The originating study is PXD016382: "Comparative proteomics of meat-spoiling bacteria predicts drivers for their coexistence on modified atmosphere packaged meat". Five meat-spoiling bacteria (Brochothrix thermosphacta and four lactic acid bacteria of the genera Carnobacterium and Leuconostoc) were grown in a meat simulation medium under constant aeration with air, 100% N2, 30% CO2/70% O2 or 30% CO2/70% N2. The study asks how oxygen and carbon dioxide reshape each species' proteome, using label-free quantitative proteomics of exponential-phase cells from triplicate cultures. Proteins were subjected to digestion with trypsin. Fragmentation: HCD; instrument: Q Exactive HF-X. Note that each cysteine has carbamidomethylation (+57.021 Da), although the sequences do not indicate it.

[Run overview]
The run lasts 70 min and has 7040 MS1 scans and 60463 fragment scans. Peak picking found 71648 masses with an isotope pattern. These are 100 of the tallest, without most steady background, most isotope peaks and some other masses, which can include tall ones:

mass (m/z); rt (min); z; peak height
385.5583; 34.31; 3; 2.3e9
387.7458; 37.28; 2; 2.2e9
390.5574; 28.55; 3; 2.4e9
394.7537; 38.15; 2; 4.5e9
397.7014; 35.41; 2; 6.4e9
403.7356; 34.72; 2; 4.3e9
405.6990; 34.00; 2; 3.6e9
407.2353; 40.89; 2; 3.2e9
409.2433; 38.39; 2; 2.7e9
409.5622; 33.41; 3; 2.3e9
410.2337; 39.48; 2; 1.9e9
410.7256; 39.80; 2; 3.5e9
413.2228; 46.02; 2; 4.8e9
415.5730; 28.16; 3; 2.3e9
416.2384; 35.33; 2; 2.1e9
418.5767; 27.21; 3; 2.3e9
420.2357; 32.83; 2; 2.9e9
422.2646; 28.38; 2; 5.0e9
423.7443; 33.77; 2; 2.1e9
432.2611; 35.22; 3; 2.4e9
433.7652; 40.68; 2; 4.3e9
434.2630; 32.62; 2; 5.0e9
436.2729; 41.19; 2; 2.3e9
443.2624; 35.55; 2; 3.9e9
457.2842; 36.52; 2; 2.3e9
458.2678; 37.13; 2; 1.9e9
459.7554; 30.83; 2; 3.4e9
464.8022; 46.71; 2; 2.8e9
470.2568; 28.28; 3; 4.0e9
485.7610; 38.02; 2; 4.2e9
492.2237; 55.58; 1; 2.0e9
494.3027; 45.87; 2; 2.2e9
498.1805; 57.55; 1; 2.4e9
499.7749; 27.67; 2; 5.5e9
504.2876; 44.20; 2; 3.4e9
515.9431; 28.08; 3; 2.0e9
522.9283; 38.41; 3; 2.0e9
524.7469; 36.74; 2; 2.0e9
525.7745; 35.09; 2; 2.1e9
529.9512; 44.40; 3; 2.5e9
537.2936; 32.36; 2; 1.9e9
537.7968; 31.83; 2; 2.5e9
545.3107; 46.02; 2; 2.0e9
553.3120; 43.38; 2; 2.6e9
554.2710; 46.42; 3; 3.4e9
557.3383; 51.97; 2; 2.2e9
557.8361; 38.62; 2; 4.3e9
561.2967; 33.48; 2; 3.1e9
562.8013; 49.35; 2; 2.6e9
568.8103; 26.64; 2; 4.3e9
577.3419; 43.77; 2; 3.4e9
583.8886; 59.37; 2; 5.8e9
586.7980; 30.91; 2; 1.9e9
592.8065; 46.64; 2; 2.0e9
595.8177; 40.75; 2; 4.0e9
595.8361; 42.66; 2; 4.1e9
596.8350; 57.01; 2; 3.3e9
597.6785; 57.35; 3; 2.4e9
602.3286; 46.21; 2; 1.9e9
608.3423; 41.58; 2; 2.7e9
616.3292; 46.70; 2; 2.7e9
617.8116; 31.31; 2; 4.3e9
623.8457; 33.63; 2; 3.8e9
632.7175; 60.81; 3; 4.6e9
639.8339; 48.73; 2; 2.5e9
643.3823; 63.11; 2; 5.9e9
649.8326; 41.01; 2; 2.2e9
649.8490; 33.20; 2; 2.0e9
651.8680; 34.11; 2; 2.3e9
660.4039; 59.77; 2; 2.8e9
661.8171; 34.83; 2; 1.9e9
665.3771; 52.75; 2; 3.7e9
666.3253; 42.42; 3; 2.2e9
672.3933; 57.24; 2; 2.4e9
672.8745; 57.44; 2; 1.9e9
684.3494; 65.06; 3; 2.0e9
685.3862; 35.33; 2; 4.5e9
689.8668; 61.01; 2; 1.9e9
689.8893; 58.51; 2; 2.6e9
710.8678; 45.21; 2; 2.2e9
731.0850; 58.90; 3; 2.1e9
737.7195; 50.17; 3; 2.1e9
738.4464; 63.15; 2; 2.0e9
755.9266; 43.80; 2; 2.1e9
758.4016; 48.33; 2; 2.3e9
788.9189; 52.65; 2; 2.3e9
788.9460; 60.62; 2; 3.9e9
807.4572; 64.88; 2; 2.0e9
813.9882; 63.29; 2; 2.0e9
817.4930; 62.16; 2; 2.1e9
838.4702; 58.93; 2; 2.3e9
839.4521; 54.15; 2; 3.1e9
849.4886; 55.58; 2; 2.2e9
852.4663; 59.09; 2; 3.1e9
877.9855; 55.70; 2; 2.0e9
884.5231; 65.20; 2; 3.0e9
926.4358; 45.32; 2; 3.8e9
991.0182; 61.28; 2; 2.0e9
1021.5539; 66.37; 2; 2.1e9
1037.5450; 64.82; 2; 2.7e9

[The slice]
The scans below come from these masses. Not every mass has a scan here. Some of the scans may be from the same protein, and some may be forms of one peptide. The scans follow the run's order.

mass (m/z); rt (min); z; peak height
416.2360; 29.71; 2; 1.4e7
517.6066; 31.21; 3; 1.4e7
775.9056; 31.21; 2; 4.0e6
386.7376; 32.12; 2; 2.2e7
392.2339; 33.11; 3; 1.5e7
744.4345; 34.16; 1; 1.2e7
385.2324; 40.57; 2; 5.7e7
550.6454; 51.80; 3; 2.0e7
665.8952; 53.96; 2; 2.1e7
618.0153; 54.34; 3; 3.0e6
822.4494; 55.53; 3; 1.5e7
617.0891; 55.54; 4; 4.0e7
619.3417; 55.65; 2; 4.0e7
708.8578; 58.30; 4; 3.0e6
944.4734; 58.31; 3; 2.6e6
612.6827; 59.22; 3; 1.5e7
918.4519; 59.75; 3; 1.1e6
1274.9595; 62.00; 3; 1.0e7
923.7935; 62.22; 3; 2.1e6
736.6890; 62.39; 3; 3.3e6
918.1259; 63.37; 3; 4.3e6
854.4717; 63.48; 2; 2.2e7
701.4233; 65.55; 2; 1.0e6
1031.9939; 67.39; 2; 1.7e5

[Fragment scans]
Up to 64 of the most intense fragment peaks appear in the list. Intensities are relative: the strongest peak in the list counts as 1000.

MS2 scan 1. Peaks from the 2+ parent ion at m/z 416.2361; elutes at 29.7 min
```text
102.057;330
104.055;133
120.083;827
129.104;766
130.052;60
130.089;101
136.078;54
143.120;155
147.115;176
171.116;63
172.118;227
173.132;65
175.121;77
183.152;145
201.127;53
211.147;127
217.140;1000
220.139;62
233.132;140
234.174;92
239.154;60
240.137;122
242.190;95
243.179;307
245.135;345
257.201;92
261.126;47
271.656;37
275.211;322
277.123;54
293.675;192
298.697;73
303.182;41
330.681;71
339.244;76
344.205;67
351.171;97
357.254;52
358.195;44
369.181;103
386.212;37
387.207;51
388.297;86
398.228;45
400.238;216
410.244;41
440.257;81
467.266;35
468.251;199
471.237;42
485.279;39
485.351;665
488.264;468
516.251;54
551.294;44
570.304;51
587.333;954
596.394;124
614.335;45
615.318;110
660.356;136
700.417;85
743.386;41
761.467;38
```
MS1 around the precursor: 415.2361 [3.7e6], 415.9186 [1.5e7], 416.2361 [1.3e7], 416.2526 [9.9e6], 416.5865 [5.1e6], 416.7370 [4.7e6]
Identified fragments: 104.055: imm. M | 175.121: y1 | 217.140: a2 | 245.135: b2 | 344.205: b3 | 471.237: y5-NH3 | 488.264: y5 | 570.304: y6-NH3 | 587.333: y6 | 700.417: y7
Best match: MIVAGANR
Assignment confidence: highly likely, 95%
Protein: Deoxyribose-phosphate aldolase (deoC, A0A1D2KKX9)

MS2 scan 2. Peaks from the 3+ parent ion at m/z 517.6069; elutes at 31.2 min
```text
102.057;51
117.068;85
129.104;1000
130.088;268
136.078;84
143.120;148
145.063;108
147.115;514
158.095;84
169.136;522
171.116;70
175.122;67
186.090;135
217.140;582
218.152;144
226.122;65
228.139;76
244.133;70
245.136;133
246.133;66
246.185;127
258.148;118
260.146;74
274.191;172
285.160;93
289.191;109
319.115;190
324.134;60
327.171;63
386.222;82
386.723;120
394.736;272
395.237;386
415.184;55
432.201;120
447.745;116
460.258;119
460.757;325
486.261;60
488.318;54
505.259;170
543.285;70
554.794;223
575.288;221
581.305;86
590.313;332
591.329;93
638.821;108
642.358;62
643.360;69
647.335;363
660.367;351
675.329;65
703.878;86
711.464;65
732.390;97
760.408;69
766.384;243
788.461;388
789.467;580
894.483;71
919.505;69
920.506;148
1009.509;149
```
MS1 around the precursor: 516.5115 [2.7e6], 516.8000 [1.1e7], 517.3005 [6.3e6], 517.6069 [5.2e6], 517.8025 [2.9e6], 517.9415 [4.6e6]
Identified fragments: 102.057: imm. E | 117.068: a2 | 129.104: y1-H2O | 130.088: y1-NH3 | 136.078: imm. Y | 145.063: b2 | 147.115: y1 | 218.152: y2 | 258.148: b3 | 285.160: int. GLN | 289.191: y3 | 447.745: y8²⁺ | 505.259: y9²⁺ | 554.794: y10²⁺ | 581.305: y11-H2O²⁺ | 590.313: y11²⁺ | 638.821: y12-NH3²⁺ | 647.335: y12²⁺ | 703.878: y13²⁺ | 732.390: y14²⁺ | 766.384: y7 | 894.483: y8 | 1009.509: y9
Best match: SGLNAVDKGQYEAAK
Assignment confidence: almost certain, 99%
Protein: Amino acid ABC transporter permease (artQ, A0A1D2KYQ7)
Probably mixed in: LMKGDEIVK, 2+, precursor 516.80. Ions: 245.136: b2 | 246.185: y2 | 488.318: y4 | 660.367: y6 | 788.461: y7 | 919.505: y8

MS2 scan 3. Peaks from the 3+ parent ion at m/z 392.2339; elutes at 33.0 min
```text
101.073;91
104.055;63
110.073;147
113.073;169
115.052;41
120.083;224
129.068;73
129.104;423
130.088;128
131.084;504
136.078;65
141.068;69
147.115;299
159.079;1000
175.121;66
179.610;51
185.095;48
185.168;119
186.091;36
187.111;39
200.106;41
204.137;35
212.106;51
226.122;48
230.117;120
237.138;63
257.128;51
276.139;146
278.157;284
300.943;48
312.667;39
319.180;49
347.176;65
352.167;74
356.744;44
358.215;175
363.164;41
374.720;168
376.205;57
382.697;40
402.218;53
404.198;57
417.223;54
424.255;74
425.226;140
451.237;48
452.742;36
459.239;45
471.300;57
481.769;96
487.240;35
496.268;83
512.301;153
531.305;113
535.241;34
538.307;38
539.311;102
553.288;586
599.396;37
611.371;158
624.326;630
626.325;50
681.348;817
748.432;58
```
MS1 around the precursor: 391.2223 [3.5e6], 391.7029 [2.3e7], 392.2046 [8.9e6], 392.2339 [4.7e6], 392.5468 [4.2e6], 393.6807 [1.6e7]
Identified fragments: 110.073: imm. H | 175.121: y1 | 185.168: a2 | 374.720: y6²⁺ | 424.255: y7²⁺ | 481.769: y8²⁺ | 512.301: y4 | 531.305: y9²⁺ | 611.371: y5 | 748.432: y6
Best match: IVDVHVSHLR
Assignment confidence: highly likely, 90%
Protein: DNA-binding response regulator (phoP, A0A1D2KWI1)
Probably mixed in: TGAGAFMK, 2+, precursor 391.70. Ions: 147.115: y1 | 159.079: b2 | 230.117: b3 | 278.157: y2 | 425.226: y3 | 496.268: y4 | 553.288: y5 | 624.326: y6 | 681.348: y7

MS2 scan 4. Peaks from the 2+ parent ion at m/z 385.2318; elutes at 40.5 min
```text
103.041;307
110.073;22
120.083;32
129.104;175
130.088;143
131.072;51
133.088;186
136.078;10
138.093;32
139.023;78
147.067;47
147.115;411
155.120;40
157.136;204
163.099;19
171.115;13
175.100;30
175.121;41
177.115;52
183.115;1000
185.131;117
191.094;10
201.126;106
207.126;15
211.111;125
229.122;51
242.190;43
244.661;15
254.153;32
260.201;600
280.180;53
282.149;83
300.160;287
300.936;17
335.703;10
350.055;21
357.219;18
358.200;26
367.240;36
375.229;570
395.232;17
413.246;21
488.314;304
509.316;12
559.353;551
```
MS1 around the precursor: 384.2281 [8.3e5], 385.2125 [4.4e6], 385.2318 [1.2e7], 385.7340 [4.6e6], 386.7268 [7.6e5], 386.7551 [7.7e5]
Identified fragments: 129.104: y1-H2O | 130.088: y1-NH3 | 147.115: y1 | 157.136: int. AI-CO | 171.115: int. VA | 183.115: a2 | 185.131: int. AI | 201.126: int. ID-CO | 211.111: b2 | 229.122: int. ID | 242.190: y2-H2O | 244.661: y4²⁺ | 254.153: a3 | 260.201: y2 | 280.180: y5²⁺ | 282.149: b3 | 300.160: int. AID | 357.219: y3-H2O | 358.200: y3-NH3 | 367.240: a4 | 375.229: y3 | 395.232: b4 | 413.246: int. AIDL | 488.314: y4 | 559.353: y5
Best match: (-17.03)-QVAIDLK
Assignment confidence: highly likely, 90%
Alternative assignments: (-17.03)-QVALDLK - less likely, 10%
Leucine and isoleucine cannot be told apart here.
Protein: Mu transposase C-terminal domain-containing protein (RAK27_18500, A0AAW9K4D1, Carnobacterium maltaromaticum)

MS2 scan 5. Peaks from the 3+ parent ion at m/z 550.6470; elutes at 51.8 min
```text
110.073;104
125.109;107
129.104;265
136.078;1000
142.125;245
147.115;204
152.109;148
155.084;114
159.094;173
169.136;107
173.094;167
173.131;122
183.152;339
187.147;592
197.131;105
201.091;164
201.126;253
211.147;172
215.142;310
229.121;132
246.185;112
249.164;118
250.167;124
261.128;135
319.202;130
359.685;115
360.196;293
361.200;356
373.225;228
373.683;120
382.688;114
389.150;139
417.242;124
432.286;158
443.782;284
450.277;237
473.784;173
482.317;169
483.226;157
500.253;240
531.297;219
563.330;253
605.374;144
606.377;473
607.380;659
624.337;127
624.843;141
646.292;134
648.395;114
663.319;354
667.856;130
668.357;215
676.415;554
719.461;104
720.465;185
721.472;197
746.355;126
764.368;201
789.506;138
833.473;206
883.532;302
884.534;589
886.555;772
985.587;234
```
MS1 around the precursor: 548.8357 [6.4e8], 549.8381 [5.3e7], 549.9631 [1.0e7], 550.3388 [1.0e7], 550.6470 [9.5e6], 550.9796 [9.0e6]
Identified fragments: 129.104: y1-H2O | 136.078: imm. Y | 147.115: y1 | 201.126: y2-NH3 | 319.202: y3 | 373.683: b6-H2O²⁺ | 382.688: b6²⁺ | 432.286: y4 | 443.782: y8²⁺ | 483.226: b4-NH3 | 500.253: b4 | 563.330: y5 | 646.292: b5-NH3 | 663.319: b5 | 676.415: y6 | 746.355: b6-H2O | 764.368: b6 | 789.506: y7 | 886.555: y8
Best match: KQENYTPILMLTAK
Assignment confidence: almost certain, 99%
Protein: DNA-binding response regulator (phoP, A0A1D2KWI1)

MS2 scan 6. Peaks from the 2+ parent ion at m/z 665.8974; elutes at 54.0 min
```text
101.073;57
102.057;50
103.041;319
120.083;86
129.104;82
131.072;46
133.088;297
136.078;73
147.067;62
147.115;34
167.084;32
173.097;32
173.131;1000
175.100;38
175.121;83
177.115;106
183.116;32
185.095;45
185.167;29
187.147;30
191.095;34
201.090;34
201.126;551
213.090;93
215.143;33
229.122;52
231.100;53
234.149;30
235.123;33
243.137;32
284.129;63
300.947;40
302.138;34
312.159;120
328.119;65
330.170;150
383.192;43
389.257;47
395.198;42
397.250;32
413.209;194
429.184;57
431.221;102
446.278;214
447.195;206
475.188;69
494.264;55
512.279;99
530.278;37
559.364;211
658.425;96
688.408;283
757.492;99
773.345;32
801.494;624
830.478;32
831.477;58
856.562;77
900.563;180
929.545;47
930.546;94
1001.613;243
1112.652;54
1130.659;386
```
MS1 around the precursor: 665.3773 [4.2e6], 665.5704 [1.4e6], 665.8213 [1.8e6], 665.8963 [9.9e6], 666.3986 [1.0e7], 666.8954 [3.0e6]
Identified fragments: 102.057: imm. E | 173.131: a2 | 175.121: y1 | 183.116: b2-H2O | 187.147: int. TL-CO | 201.126: b2 | 213.090: int. ET-H2O | 215.143: int. TL | 229.122: int. VE | 231.100: int. ET | 243.137: int. IE | 312.159: b3-H2O | 330.170: b3 | 389.257: y3 | 413.209: b4-H2O | 431.221: b4 | 446.278: y4 | 512.279: b5-H2O | 559.364: y5 | 688.408: y6 | 801.494: y7 | 900.563: y8 | 1001.613: y9 | 1112.652: y10-H2O | 1130.659: y10
Best match: TVETVIEIGTLR
Assignment confidence: highly likely, 90%
Protein: DNA-binding response regulator (phoP, A0A1D2KWI1)

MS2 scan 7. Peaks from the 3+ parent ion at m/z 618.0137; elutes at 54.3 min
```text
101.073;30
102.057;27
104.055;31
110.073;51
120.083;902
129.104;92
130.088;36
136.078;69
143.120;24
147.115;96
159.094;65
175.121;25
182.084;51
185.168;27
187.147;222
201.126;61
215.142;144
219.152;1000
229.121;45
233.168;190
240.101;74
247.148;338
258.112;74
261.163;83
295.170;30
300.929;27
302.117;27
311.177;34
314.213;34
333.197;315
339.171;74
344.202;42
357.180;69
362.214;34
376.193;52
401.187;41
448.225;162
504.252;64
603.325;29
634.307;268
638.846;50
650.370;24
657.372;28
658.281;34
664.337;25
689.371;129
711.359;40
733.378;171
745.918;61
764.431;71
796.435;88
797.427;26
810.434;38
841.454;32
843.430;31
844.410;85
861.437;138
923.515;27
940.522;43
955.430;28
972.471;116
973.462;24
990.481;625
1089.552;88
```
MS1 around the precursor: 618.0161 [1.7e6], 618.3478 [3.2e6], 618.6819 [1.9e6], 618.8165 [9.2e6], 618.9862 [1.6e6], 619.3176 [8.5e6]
Identified fragments: 104.055: imm. M | 120.083: imm. F | 129.104: y1-H2O | 130.088: y1-NH3 | 147.115: y1 | 233.168: a2 | 261.163: b2 | 344.202: b3-H2O | 362.214: b3 | 638.846: y11²⁺ | 657.372: y12-CH4SO²⁺ | 689.371: y12²⁺ | 745.918: y13²⁺ | 796.435: y14²⁺ | 1089.552: y9-NH3
Best match: LFTITGLDNIM(+15.99)SINRK
Assignment confidence: highly likely, 90%
Protein: Anti-sigma factor antagonist (rsbV, A0A1D2K883)
Probably mixed in: FVEQVWDWK, 2+, precursor 618.82. Ions: 247.148: b2 | 333.197: y2 | 376.193: b3 | 448.225: y3 | 504.252: b4 | 603.325: b5 | 634.307: y4 | 733.378: y5 | 861.437: y6 | 990.481: y7

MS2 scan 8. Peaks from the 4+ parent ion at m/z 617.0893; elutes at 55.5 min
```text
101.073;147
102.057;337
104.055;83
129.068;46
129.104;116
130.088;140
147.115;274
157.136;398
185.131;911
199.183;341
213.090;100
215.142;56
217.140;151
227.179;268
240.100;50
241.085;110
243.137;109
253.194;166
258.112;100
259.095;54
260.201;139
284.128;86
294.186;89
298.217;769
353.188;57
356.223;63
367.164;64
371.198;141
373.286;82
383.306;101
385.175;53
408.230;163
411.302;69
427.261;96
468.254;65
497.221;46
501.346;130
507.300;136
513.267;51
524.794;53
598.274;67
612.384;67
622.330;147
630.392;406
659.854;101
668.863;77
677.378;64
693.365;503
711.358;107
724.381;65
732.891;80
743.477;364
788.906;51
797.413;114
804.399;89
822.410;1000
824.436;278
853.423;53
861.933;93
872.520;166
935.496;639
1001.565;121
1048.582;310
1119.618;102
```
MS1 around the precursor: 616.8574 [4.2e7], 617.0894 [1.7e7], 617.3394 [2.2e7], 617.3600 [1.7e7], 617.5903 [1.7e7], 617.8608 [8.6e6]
Identified fragments: 101.073: imm. Q | 102.057: imm. E | 104.055: imm. M | 129.104: y1-H2O | 130.088: y1-NH3 | 147.115: y1 | 217.140: a2 | 260.201: y2 | 284.128: int. PDA | 353.188: int. IEQ-H2O | 371.198: int. IEQ | 373.286: y3 | 385.175: int. PDAT | 497.221: b4 | 501.346: y4 | 598.274: b5 | 612.384: y5-H2O | 630.392: y5 | 659.854: b12-H2O²⁺ | 668.863: b12²⁺ | 711.358: b6 | 724.381: b13-NH3²⁺ | 732.891: b13²⁺ | 743.477: y6 | 788.906: b14-NH3²⁺ | 797.413: b14²⁺ | 853.423: b15-NH3²⁺ | 861.933: b15²⁺ | 872.520: y7 | 1001.565: y8
Best match: MIDHTLLKPDATQEEIEQLIK
Assignment confidence: almost certain, 99%
Protein: Deoxyribose-phosphate aldolase (deoC, A0A1D2KKX9)
Probably mixed in: LALLEADVNFK, 2+, precursor 616.86. Ions: 185.131: b2 | 294.186: y2 | 298.217: b3 | 408.230: y3 | 411.302: b4 | 507.300: y4 | 622.330: y5 | 693.365: y6 | 822.410: y7 | 935.496: y8 | 1048.582: y9 | 1119.618: y10

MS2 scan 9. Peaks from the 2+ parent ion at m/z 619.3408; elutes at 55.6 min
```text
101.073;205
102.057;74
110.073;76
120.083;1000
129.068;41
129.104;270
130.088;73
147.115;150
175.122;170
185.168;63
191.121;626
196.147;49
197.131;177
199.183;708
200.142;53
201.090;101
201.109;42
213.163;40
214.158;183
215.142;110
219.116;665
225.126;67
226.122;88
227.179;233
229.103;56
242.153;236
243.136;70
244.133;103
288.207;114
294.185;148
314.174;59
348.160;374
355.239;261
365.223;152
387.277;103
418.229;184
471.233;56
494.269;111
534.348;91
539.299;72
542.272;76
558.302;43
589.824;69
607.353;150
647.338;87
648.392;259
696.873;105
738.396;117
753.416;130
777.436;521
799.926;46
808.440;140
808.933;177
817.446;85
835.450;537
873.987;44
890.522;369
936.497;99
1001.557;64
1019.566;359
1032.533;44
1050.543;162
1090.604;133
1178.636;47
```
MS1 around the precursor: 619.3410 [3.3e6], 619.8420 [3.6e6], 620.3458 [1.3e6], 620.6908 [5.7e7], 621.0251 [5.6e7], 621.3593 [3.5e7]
Identified fragments: 102.057: imm. E | 120.083: imm. F | 175.122: y1 | 185.168: int. VI-CO | 191.121: a2 | 201.090: int. AE | 213.163: int. VI | 215.142: int. EI-CO | 219.116: b2 | 225.126: int. EI-H2O | 243.136: int. EI | 288.207: y2 | 314.174: int. AEI | 348.160: b3 | 387.277: y3 | 534.348: y4 | 648.392: y5 | 777.436: y6 | 890.522: y7 | 1001.557: y8-H2O | 1019.566: y8 | 1090.604: y9
Best match: FAEIENFVIR
Assignment confidence: almost certain, 99%
Protein: Anti-sigma factor antagonist (rsbV, A0A1D2K883)

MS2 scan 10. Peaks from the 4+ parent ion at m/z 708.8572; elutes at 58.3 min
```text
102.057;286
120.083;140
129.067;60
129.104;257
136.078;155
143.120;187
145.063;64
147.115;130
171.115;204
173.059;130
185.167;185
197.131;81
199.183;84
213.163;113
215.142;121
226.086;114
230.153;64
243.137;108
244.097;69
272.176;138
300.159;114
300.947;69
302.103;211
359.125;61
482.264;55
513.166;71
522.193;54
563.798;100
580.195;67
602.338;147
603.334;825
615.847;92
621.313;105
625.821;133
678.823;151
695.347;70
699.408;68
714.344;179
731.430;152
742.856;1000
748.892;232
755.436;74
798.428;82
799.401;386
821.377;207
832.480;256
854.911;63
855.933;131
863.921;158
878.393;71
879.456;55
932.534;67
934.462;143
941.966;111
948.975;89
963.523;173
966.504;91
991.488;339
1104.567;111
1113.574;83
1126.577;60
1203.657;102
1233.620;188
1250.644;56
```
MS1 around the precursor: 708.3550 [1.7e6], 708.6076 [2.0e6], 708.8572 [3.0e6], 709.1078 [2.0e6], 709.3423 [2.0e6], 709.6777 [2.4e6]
Identified fragments: 102.057: imm. E | 120.083: imm. F | 129.067: int. GA | 136.078: imm. Y | 143.120: int. IG-CO | 145.063: a2 | 171.115: int. IG | 173.059: b2 | 215.142: int. LE-CO | 230.153: int. TK | 243.137: int. LE | 244.097: int. GAD | 272.176: y2 | 300.159: int. GLE | 302.103: b3 | 359.125: int. GADD | 482.264: y8²⁺ | 563.798: y9²⁺ | 580.195: b5 | 603.334: y5 | 621.313: y10²⁺ | 678.823: y11²⁺ | 714.344: y12²⁺ | 731.430: y6 | 742.856: y13²⁺ | 799.401: y14²⁺ | 821.377: b7 | 832.480: y7 | 854.911: y15-H2O²⁺ | 863.921: y15²⁺ | 934.462: b8 | 948.975: y17²⁺ | 963.523: y8 | 991.488: b9 | 1104.567: b10 | 1126.577: y9 | 1233.620: b11
Best match: DGEYDKIIGLELGADDYMTKPFSPR isolated at M+2
Assignment confidence: almost certain, 99%
Protein: DNA-binding response regulator (phoP, A0A1D2KWI1)

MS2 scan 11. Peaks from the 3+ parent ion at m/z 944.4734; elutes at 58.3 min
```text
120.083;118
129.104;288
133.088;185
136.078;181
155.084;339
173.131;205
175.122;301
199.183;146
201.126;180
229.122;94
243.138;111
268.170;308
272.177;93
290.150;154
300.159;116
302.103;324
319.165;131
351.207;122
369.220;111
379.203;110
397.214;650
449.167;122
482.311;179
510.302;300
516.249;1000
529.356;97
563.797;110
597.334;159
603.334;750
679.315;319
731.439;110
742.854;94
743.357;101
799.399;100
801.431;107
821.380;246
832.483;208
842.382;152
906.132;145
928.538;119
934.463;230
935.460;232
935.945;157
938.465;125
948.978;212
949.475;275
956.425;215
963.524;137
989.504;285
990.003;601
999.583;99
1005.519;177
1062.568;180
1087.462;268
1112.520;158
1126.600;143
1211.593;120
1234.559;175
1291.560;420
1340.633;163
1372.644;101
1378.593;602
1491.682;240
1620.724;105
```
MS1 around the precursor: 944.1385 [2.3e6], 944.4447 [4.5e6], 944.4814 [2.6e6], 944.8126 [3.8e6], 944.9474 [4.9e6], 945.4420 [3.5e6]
Identified fragments: 120.083: imm. F | 136.078: imm. Y | 175.122: y1 | 272.177: y2 | 300.159: int. GLE | 302.103: b3 | 563.797: y9²⁺ | 603.334: y5 | 742.854: y13²⁺ | 743.357: y13²⁺ iso1 | 799.399: y14²⁺ | 821.380: b7 | 832.483: y7 | 934.463: b8 | 935.460: b8 iso1 | 938.465: p-NH3³⁺ | 948.978: y17²⁺ | 949.475: y17²⁺ iso1 | 963.524: y8 | 1005.519: y18²⁺
Best match: DGEYDKIIGLELGADDYMTKPFSPR isolated at M+1
Assignment confidence: highly likely, 90%
Protein: DNA-binding response regulator (phoP, A0A1D2KWI1)

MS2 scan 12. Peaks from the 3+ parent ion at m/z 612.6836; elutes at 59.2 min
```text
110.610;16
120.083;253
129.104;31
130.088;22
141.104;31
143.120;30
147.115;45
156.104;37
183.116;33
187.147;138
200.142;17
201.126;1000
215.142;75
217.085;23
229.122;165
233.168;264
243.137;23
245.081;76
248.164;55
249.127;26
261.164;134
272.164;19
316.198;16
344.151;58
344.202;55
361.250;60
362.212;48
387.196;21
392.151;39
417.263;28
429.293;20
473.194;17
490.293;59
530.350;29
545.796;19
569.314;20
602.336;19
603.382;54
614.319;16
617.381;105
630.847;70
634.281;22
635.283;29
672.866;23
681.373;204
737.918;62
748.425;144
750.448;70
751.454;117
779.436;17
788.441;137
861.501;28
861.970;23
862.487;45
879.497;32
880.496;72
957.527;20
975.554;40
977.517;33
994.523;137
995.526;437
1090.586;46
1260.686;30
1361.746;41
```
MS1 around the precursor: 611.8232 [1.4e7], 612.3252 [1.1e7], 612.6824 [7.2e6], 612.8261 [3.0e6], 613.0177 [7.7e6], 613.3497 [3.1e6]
Compared with scan 7, this peptide measures about 15.99 Da lighter. Shared peaks include scan 7's b2, b3 and y1. Shifted by that mass, divided by the ion's charge: scan 7's y11²⁺ to 630.847, y12²⁺ to 681.373, y13²⁺ to 737.918, y14²⁺ to 788.441.
Identified fragments: 120.083: imm. F | 129.104: y1-H2O | 130.088: y1-NH3 | 147.115: y1 | 233.168: a2 | 261.164: b2 | 272.164: int. ITG | 344.202: b3-H2O | 362.212: b3 | 387.196: int. TGLD | 417.263: y3 | 530.350: y4 | 545.796: y9²⁺ | 602.336: y10²⁺ | 617.381: y5 | 630.847: y11²⁺ | 672.866: y12-NH3²⁺ | 681.373: y12²⁺ | 737.918: y13²⁺ | 748.425: y6 | 779.436: y14-H2O²⁺ | 788.441: y14²⁺ | 861.501: y7 | 861.970: y15²⁺ | 957.527: b9-H2O | 975.554: y8 | 1090.586: y9 | 1260.686: y11 | 1361.746: y12
Best match: LFTITGLDNIMSINRK
Assignment confidence: almost certain, 99%
Protein: Anti-sigma factor antagonist (rsbV, A0A1D2K883)
Probably mixed in: DIDEFLELTK, 2+, precursor 611.82. Ions: 229.122: b2 | 248.164: y2 | 344.151: b3 | 361.250: y3 | 473.194: b4 | 490.293: y4 | 603.382: y5 | 750.448: y6 | 879.497: y7 | 994.523: y8

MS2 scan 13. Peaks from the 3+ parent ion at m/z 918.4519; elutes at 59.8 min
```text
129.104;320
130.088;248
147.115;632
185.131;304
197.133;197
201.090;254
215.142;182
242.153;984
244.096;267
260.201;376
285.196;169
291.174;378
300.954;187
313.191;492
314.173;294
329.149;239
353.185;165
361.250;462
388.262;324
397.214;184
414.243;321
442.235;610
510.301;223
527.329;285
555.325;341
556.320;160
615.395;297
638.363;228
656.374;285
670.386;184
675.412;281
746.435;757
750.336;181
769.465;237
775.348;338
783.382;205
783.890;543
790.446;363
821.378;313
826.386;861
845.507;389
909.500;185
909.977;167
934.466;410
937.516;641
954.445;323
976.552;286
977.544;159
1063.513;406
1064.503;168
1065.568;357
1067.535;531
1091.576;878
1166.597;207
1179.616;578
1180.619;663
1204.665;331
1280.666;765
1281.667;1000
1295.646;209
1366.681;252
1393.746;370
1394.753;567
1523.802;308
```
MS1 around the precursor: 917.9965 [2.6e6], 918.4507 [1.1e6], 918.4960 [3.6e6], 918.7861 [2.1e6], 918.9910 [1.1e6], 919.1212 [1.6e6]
Identified fragments: 129.104: y1-H2O | 130.088: y1-NH3 | 147.115: y1 | 242.153: int. IGA | 244.096: int. N(+0.98)GA | 260.201: y2 | 388.262: y4 | 615.395: y6 | 746.435: y7 | 750.336: b6 | 775.348: b14²⁺ | 821.378: b7 | 845.507: y8 | 934.466: b8 | 976.552: y9 | 1063.513: b9 | 1091.576: y10 | 1204.665: y11
Best match: KYEAEEALEN(+0.98)GANEIDMVMNIGALK
Assignment confidence: about even, 60%
Alternative assignments: KYEAEEALENGAN(+0.98)EIDMVMNIGALK - less likely, 20%
The doubt is over which residue is modified.
Protein: Deoxyribose-phosphate aldolase (deoC, A0A1D2KKX9), if the peptide is right

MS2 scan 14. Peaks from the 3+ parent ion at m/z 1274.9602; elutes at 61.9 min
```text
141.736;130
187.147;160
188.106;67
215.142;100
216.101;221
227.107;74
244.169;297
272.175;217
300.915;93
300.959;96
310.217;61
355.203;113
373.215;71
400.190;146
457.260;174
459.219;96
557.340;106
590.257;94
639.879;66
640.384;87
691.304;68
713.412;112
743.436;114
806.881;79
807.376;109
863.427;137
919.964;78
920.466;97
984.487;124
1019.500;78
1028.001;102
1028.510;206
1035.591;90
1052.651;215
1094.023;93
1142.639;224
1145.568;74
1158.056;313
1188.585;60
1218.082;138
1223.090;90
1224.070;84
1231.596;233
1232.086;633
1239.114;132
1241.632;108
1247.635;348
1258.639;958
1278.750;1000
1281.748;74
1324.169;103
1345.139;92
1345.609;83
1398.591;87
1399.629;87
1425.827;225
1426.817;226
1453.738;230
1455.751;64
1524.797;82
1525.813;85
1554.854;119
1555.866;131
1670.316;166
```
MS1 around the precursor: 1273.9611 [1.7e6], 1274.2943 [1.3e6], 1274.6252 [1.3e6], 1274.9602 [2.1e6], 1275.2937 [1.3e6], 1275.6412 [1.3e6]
Identified fragments: nothing assigned
Best match: no confident match

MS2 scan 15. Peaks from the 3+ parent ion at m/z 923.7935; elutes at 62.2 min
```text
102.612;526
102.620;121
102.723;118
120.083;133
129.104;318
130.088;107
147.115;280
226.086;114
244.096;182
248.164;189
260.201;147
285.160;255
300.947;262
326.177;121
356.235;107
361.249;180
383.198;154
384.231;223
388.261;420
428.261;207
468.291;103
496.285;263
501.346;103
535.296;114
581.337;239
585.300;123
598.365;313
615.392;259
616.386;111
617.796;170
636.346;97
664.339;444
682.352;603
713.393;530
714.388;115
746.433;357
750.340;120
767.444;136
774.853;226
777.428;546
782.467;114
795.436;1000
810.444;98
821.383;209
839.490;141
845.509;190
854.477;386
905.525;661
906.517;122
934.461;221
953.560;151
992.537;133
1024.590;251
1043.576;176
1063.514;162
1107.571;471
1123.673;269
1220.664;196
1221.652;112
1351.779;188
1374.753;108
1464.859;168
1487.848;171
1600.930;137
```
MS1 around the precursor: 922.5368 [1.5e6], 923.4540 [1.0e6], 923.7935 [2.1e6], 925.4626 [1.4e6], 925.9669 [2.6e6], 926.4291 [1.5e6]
Identified fragments: 129.104: y1-H2O | 130.088: y1-NH3 | 147.115: y1 | 260.201: y2 | 285.160: int. NIG | 388.261: y4 | 501.346: y5 | 598.365: y6-NH3 | 615.392: y6 | 617.796: b11²⁺ | 746.433: y7 | 750.340: b6 | 774.853: b14²⁺ | 821.383: b7 | 845.509: y8 | 934.461: b8 | 992.537: y9 | 1043.576: y10-CH4SO | 1063.514: b9 | 1107.571: y10 | 1220.664: y11
Best match: KYEAEEALENGANEIDM(+15.99)VMNIGALK isolated at M+1
Assignment confidence: almost certain, 98%
Protein: Deoxyribose-phosphate aldolase (deoC, A0A1D2KKX9)

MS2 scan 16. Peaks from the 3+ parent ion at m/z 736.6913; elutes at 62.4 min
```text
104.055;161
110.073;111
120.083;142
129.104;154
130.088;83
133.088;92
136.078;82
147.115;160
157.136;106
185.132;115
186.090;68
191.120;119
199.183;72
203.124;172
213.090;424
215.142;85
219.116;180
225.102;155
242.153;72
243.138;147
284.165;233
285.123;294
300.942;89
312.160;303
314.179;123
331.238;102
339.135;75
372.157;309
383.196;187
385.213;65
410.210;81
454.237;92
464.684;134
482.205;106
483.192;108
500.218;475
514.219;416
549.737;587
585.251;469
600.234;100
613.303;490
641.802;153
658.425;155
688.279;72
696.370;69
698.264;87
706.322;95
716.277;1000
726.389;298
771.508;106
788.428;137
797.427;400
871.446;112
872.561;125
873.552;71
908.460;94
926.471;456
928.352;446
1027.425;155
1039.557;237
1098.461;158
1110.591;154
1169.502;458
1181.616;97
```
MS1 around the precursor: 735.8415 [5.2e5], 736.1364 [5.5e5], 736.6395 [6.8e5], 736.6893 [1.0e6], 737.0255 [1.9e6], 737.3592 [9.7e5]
Identified fragments: 104.055: imm. M | 110.073: imm. H | 157.136: int. AI-CO | 185.132: int. AI | 213.090: int. PD | 215.142: int. IE-CO | 225.102: b2 | 242.153: int. IQ | 243.138: int. IE | 285.123: y2 | 312.160: int. PDV | 372.157: y3 | 383.196: int. PDVA | 385.213: int. AAIE | 454.237: int. PDVAA | 464.684: b9²⁺ | 482.205: y4-H2O | 483.192: y4-NH3 | 500.218: y4 | 514.219: b10²⁺ | 549.737: b11²⁺ | 585.251: b12²⁺ | 613.303: y5 | 641.802: b13²⁺ | 688.279: a7 | 698.264: b7-H2O | 706.322: b14²⁺ | 716.277: b7 | 726.389: y6 | 797.427: y7 | 908.460: y8-H2O | 926.471: y8 | 928.352: b9 | 1027.425: b10 | 1039.557: y9 | 1098.461: b11 | 1110.591: y10 | 1169.502: b12
Best match: HSSSDAMPDVAAIEALIQSHE
Assignment confidence: almost certain, 99%
Protein: 5-dehydro-2-deoxygluconokinase (iolC, A0A1D2KH85)

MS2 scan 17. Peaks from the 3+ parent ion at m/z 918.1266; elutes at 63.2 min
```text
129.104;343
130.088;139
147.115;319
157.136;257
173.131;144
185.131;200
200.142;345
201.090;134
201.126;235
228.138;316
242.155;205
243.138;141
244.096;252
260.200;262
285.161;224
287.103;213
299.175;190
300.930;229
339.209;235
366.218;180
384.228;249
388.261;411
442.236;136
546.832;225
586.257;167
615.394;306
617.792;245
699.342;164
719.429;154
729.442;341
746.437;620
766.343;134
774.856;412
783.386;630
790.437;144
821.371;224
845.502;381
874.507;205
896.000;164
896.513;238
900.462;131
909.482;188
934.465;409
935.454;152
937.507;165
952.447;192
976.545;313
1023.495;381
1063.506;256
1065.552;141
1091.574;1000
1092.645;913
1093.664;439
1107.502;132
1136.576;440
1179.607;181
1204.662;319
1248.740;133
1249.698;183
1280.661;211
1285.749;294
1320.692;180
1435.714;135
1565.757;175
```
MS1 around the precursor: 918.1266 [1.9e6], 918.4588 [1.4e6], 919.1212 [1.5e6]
Identified fragments: 129.104: y1-H2O | 130.088: y1-NH3 | 147.115: y1 | 260.200: y2 | 285.161: int. NIG | 388.261: y4 | 615.394: y6 | 617.792: b11²⁺ | 746.437: y7 | 766.343: b14-NH3²⁺ | 774.856: b14²⁺ | 845.502: y8 | 934.465: b8 | 976.545: y9 | 1063.506: b9 | 1091.574: y10 | 1204.662: y11
Best match: KYEAEEALENGANEIDMVMNIGALK
Assignment confidence: almost certain, 99%
Protein: Deoxyribose-phosphate aldolase (deoC, A0A1D2KKX9)
Probably mixed in: GALAELTNQFDSNLTIK, 2+, precursor 918.00. Ions: 242.155: b3 | 442.236: b5 | 790.437: y7 | 937.507: y8 | 1280.661: y11

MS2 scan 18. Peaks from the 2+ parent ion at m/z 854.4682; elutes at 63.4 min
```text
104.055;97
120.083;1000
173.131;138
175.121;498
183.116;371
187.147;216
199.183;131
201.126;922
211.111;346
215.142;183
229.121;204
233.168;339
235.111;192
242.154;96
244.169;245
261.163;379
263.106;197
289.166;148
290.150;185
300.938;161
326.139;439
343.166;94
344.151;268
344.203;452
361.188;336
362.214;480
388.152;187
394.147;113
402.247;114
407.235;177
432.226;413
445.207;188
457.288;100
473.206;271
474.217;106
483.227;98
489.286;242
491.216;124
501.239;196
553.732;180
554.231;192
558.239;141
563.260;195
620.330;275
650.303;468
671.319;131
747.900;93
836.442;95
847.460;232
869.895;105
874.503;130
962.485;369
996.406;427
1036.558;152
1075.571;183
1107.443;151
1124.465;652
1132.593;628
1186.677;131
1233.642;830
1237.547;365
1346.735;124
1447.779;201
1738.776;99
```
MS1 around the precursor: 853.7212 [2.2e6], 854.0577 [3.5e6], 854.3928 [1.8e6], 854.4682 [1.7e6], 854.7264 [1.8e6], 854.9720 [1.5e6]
Compared with scan 12, the neutral mass is about 128.11 Da lighter. The peaks in common include scan 12's b2 and b3. Moved by the same mass: that scan's y4 to 402.247 (y3 here), y5 to 489.286 (y4 here), y6 to 620.330 (y5 here), y8 to 847.460 (y7 here), y9 to 962.485 (y8 here).
Identified fragments: 104.055: imm. M | 120.083: imm. F | 175.121: y1 | 233.168: a2 | 261.163: b2 | 289.166: y2 | 343.166: int. LDN | 344.203: b3-H2O | 362.214: b3 | 402.247: y3 | 457.288: b4-H2O | 489.286: y4 | 620.330: y5 | 847.460: y7 | 962.485: y8 | 1075.571: y9 | 1132.593: y10 | 1233.642: y11 | 1346.735: y12 | 1447.779: y13
Best match: LFTITGLDNIMSINR
Assignment confidence: almost certain, 99%
Protein: Anti-sigma factor antagonist (rsbV, A0A1D2K883)

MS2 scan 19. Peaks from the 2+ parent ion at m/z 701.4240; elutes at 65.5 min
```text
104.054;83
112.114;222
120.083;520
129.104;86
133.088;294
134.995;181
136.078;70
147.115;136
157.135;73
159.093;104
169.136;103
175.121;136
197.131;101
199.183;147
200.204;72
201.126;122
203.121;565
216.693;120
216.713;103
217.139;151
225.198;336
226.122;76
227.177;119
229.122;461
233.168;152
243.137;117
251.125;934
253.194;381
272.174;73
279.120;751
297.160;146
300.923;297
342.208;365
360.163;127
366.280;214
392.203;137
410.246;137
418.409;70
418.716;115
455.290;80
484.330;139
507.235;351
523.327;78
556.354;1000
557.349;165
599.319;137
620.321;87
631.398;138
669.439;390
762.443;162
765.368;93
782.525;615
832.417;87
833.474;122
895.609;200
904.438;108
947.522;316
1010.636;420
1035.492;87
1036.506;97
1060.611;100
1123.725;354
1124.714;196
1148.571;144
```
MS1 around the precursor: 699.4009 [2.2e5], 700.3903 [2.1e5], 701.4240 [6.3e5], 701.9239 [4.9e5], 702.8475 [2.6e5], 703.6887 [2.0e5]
Identified fragments: 104.054: imm. M | 120.083: imm. F | 129.104: y1-H2O | 147.115: y1 | 199.183: int. II-CO | 201.126: int. LD-CO | 226.122: int. PQ | 227.177: int. II | 229.122: int. LD | 251.125: a2 | 279.120: b2 | 297.160: int. PQA | 342.208: int. LDI | 360.163: int. MLD | 392.203: b3 | 410.246: int. LPQA | 455.290: int. LDII | 507.235: b4 | 556.354: y5 | 620.321: b5 | 669.439: y6 | 782.525: y7 | 895.609: y8 | 1010.636: y9 | 1123.725: y10
Best match: FMLDIILPQAIK
Assignment confidence: almost certain, 99%
Protein: Amino acid ABC transporter permease (artQ, A0A1D2KYQ7)

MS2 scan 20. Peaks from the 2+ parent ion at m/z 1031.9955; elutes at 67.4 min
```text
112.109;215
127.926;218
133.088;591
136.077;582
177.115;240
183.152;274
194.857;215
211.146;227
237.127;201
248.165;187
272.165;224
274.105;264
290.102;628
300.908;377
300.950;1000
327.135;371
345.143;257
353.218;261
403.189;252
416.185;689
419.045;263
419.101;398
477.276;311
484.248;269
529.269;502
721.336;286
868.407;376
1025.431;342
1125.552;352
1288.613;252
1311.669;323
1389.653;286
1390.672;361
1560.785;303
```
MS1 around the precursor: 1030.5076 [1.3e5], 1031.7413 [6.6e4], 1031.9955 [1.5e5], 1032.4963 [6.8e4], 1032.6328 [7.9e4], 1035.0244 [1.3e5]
Identified fragments: 248.165: y2 | 290.102: b3 | 403.189: b4 | 477.276: y4 | 484.248: b5-H2O | 721.336: y6 | 868.407: y7 | 1125.552: y10
Best match: SSDIVGMTFGSLFDETQTK
Assignment confidence: highly likely, 90%
Protein: Glyceraldehyde-3-phosphate dehydrogenase (gap, A0A2R7ZY66, Carnobacterium divergens)

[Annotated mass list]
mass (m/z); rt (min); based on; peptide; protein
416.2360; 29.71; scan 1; MIVAGANR; deoC
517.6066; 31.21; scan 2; SGLNAVDKGQYEAAK; artQ
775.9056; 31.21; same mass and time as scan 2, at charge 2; SGLNAVDKGQYEAAK; artQ
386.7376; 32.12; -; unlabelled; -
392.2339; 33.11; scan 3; IVDVHVSHLR; phoP
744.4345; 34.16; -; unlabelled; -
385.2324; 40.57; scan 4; (-17.03)-QVAIDLK; Mu transposase C-terminal domain-containing protein (A0AAW9K4D1)
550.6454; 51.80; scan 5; KQENYTPILMLTAK; phoP
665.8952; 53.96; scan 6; TVETVIEIGTLR; phoP
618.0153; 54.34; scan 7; LFTITGLDNIM(+15.99)SINRK; rsbV
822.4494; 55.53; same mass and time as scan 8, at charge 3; MIDHTLLKPDATQEEIEQLIK; deoC
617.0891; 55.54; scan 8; MIDHTLLKPDATQEEIEQLIK; deoC
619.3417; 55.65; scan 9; FAEIENFVIR; rsbV
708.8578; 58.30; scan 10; DGEYDKIIGLELGADDYMTKPFSPR isolated at M+2; phoP
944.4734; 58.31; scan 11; DGEYDKIIGLELGADDYMTKPFSPR isolated at M+1; phoP
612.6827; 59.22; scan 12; LFTITGLDNIMSINRK; rsbV
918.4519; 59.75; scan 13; KYEAEEALEN(+0.98)GANEIDMVMNIGALK (uncertain); deoC, if the peptide is right
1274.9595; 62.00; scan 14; unlabelled; -
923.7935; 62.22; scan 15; KYEAEEALENGANEIDM(+15.99)VMNIGALK isolated at M+1; deoC
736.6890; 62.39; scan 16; HSSSDAMPDVAAIEALIQSHE; iolC
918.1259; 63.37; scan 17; KYEAEEALENGANEIDMVMNIGALK; deoC
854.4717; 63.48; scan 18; LFTITGLDNIMSINR; rsbV
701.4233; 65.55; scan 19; FMLDIILPQAIK; artQ
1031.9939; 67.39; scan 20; SSDIVGMTFGSLFDETQTK; gap

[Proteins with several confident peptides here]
- Scans 1, 8, 15 and 17: 3 peptides of Deoxyribose-phosphate aldolase (deoC, A0A1D2KKX9). These scans cover residues 6-26, 74-98 and 196-203 of its 214 residues. Scan 13 may belong here too.
- Scans 2 and 19: 2 peptides of Amino acid ABC transporter permease (artQ, A0A1D2KYQ7). These scans cover residues 113-127 and 136-147 of its 222 residues.
- Scans 3, 5, 6, 10 and 11: 4 peptides of DNA-binding response regulator (phoP, A0A1D2KWI1). These scans cover residues 69-107, 132-143 and 199-208 of its 235 residues.
- Scans 7, 9, 12 and 18: 3 peptides of Anti-sigma factor antagonist (rsbV, A0A1D2K883). These scans cover residues 38-47 and 90-105 of its 114 residues.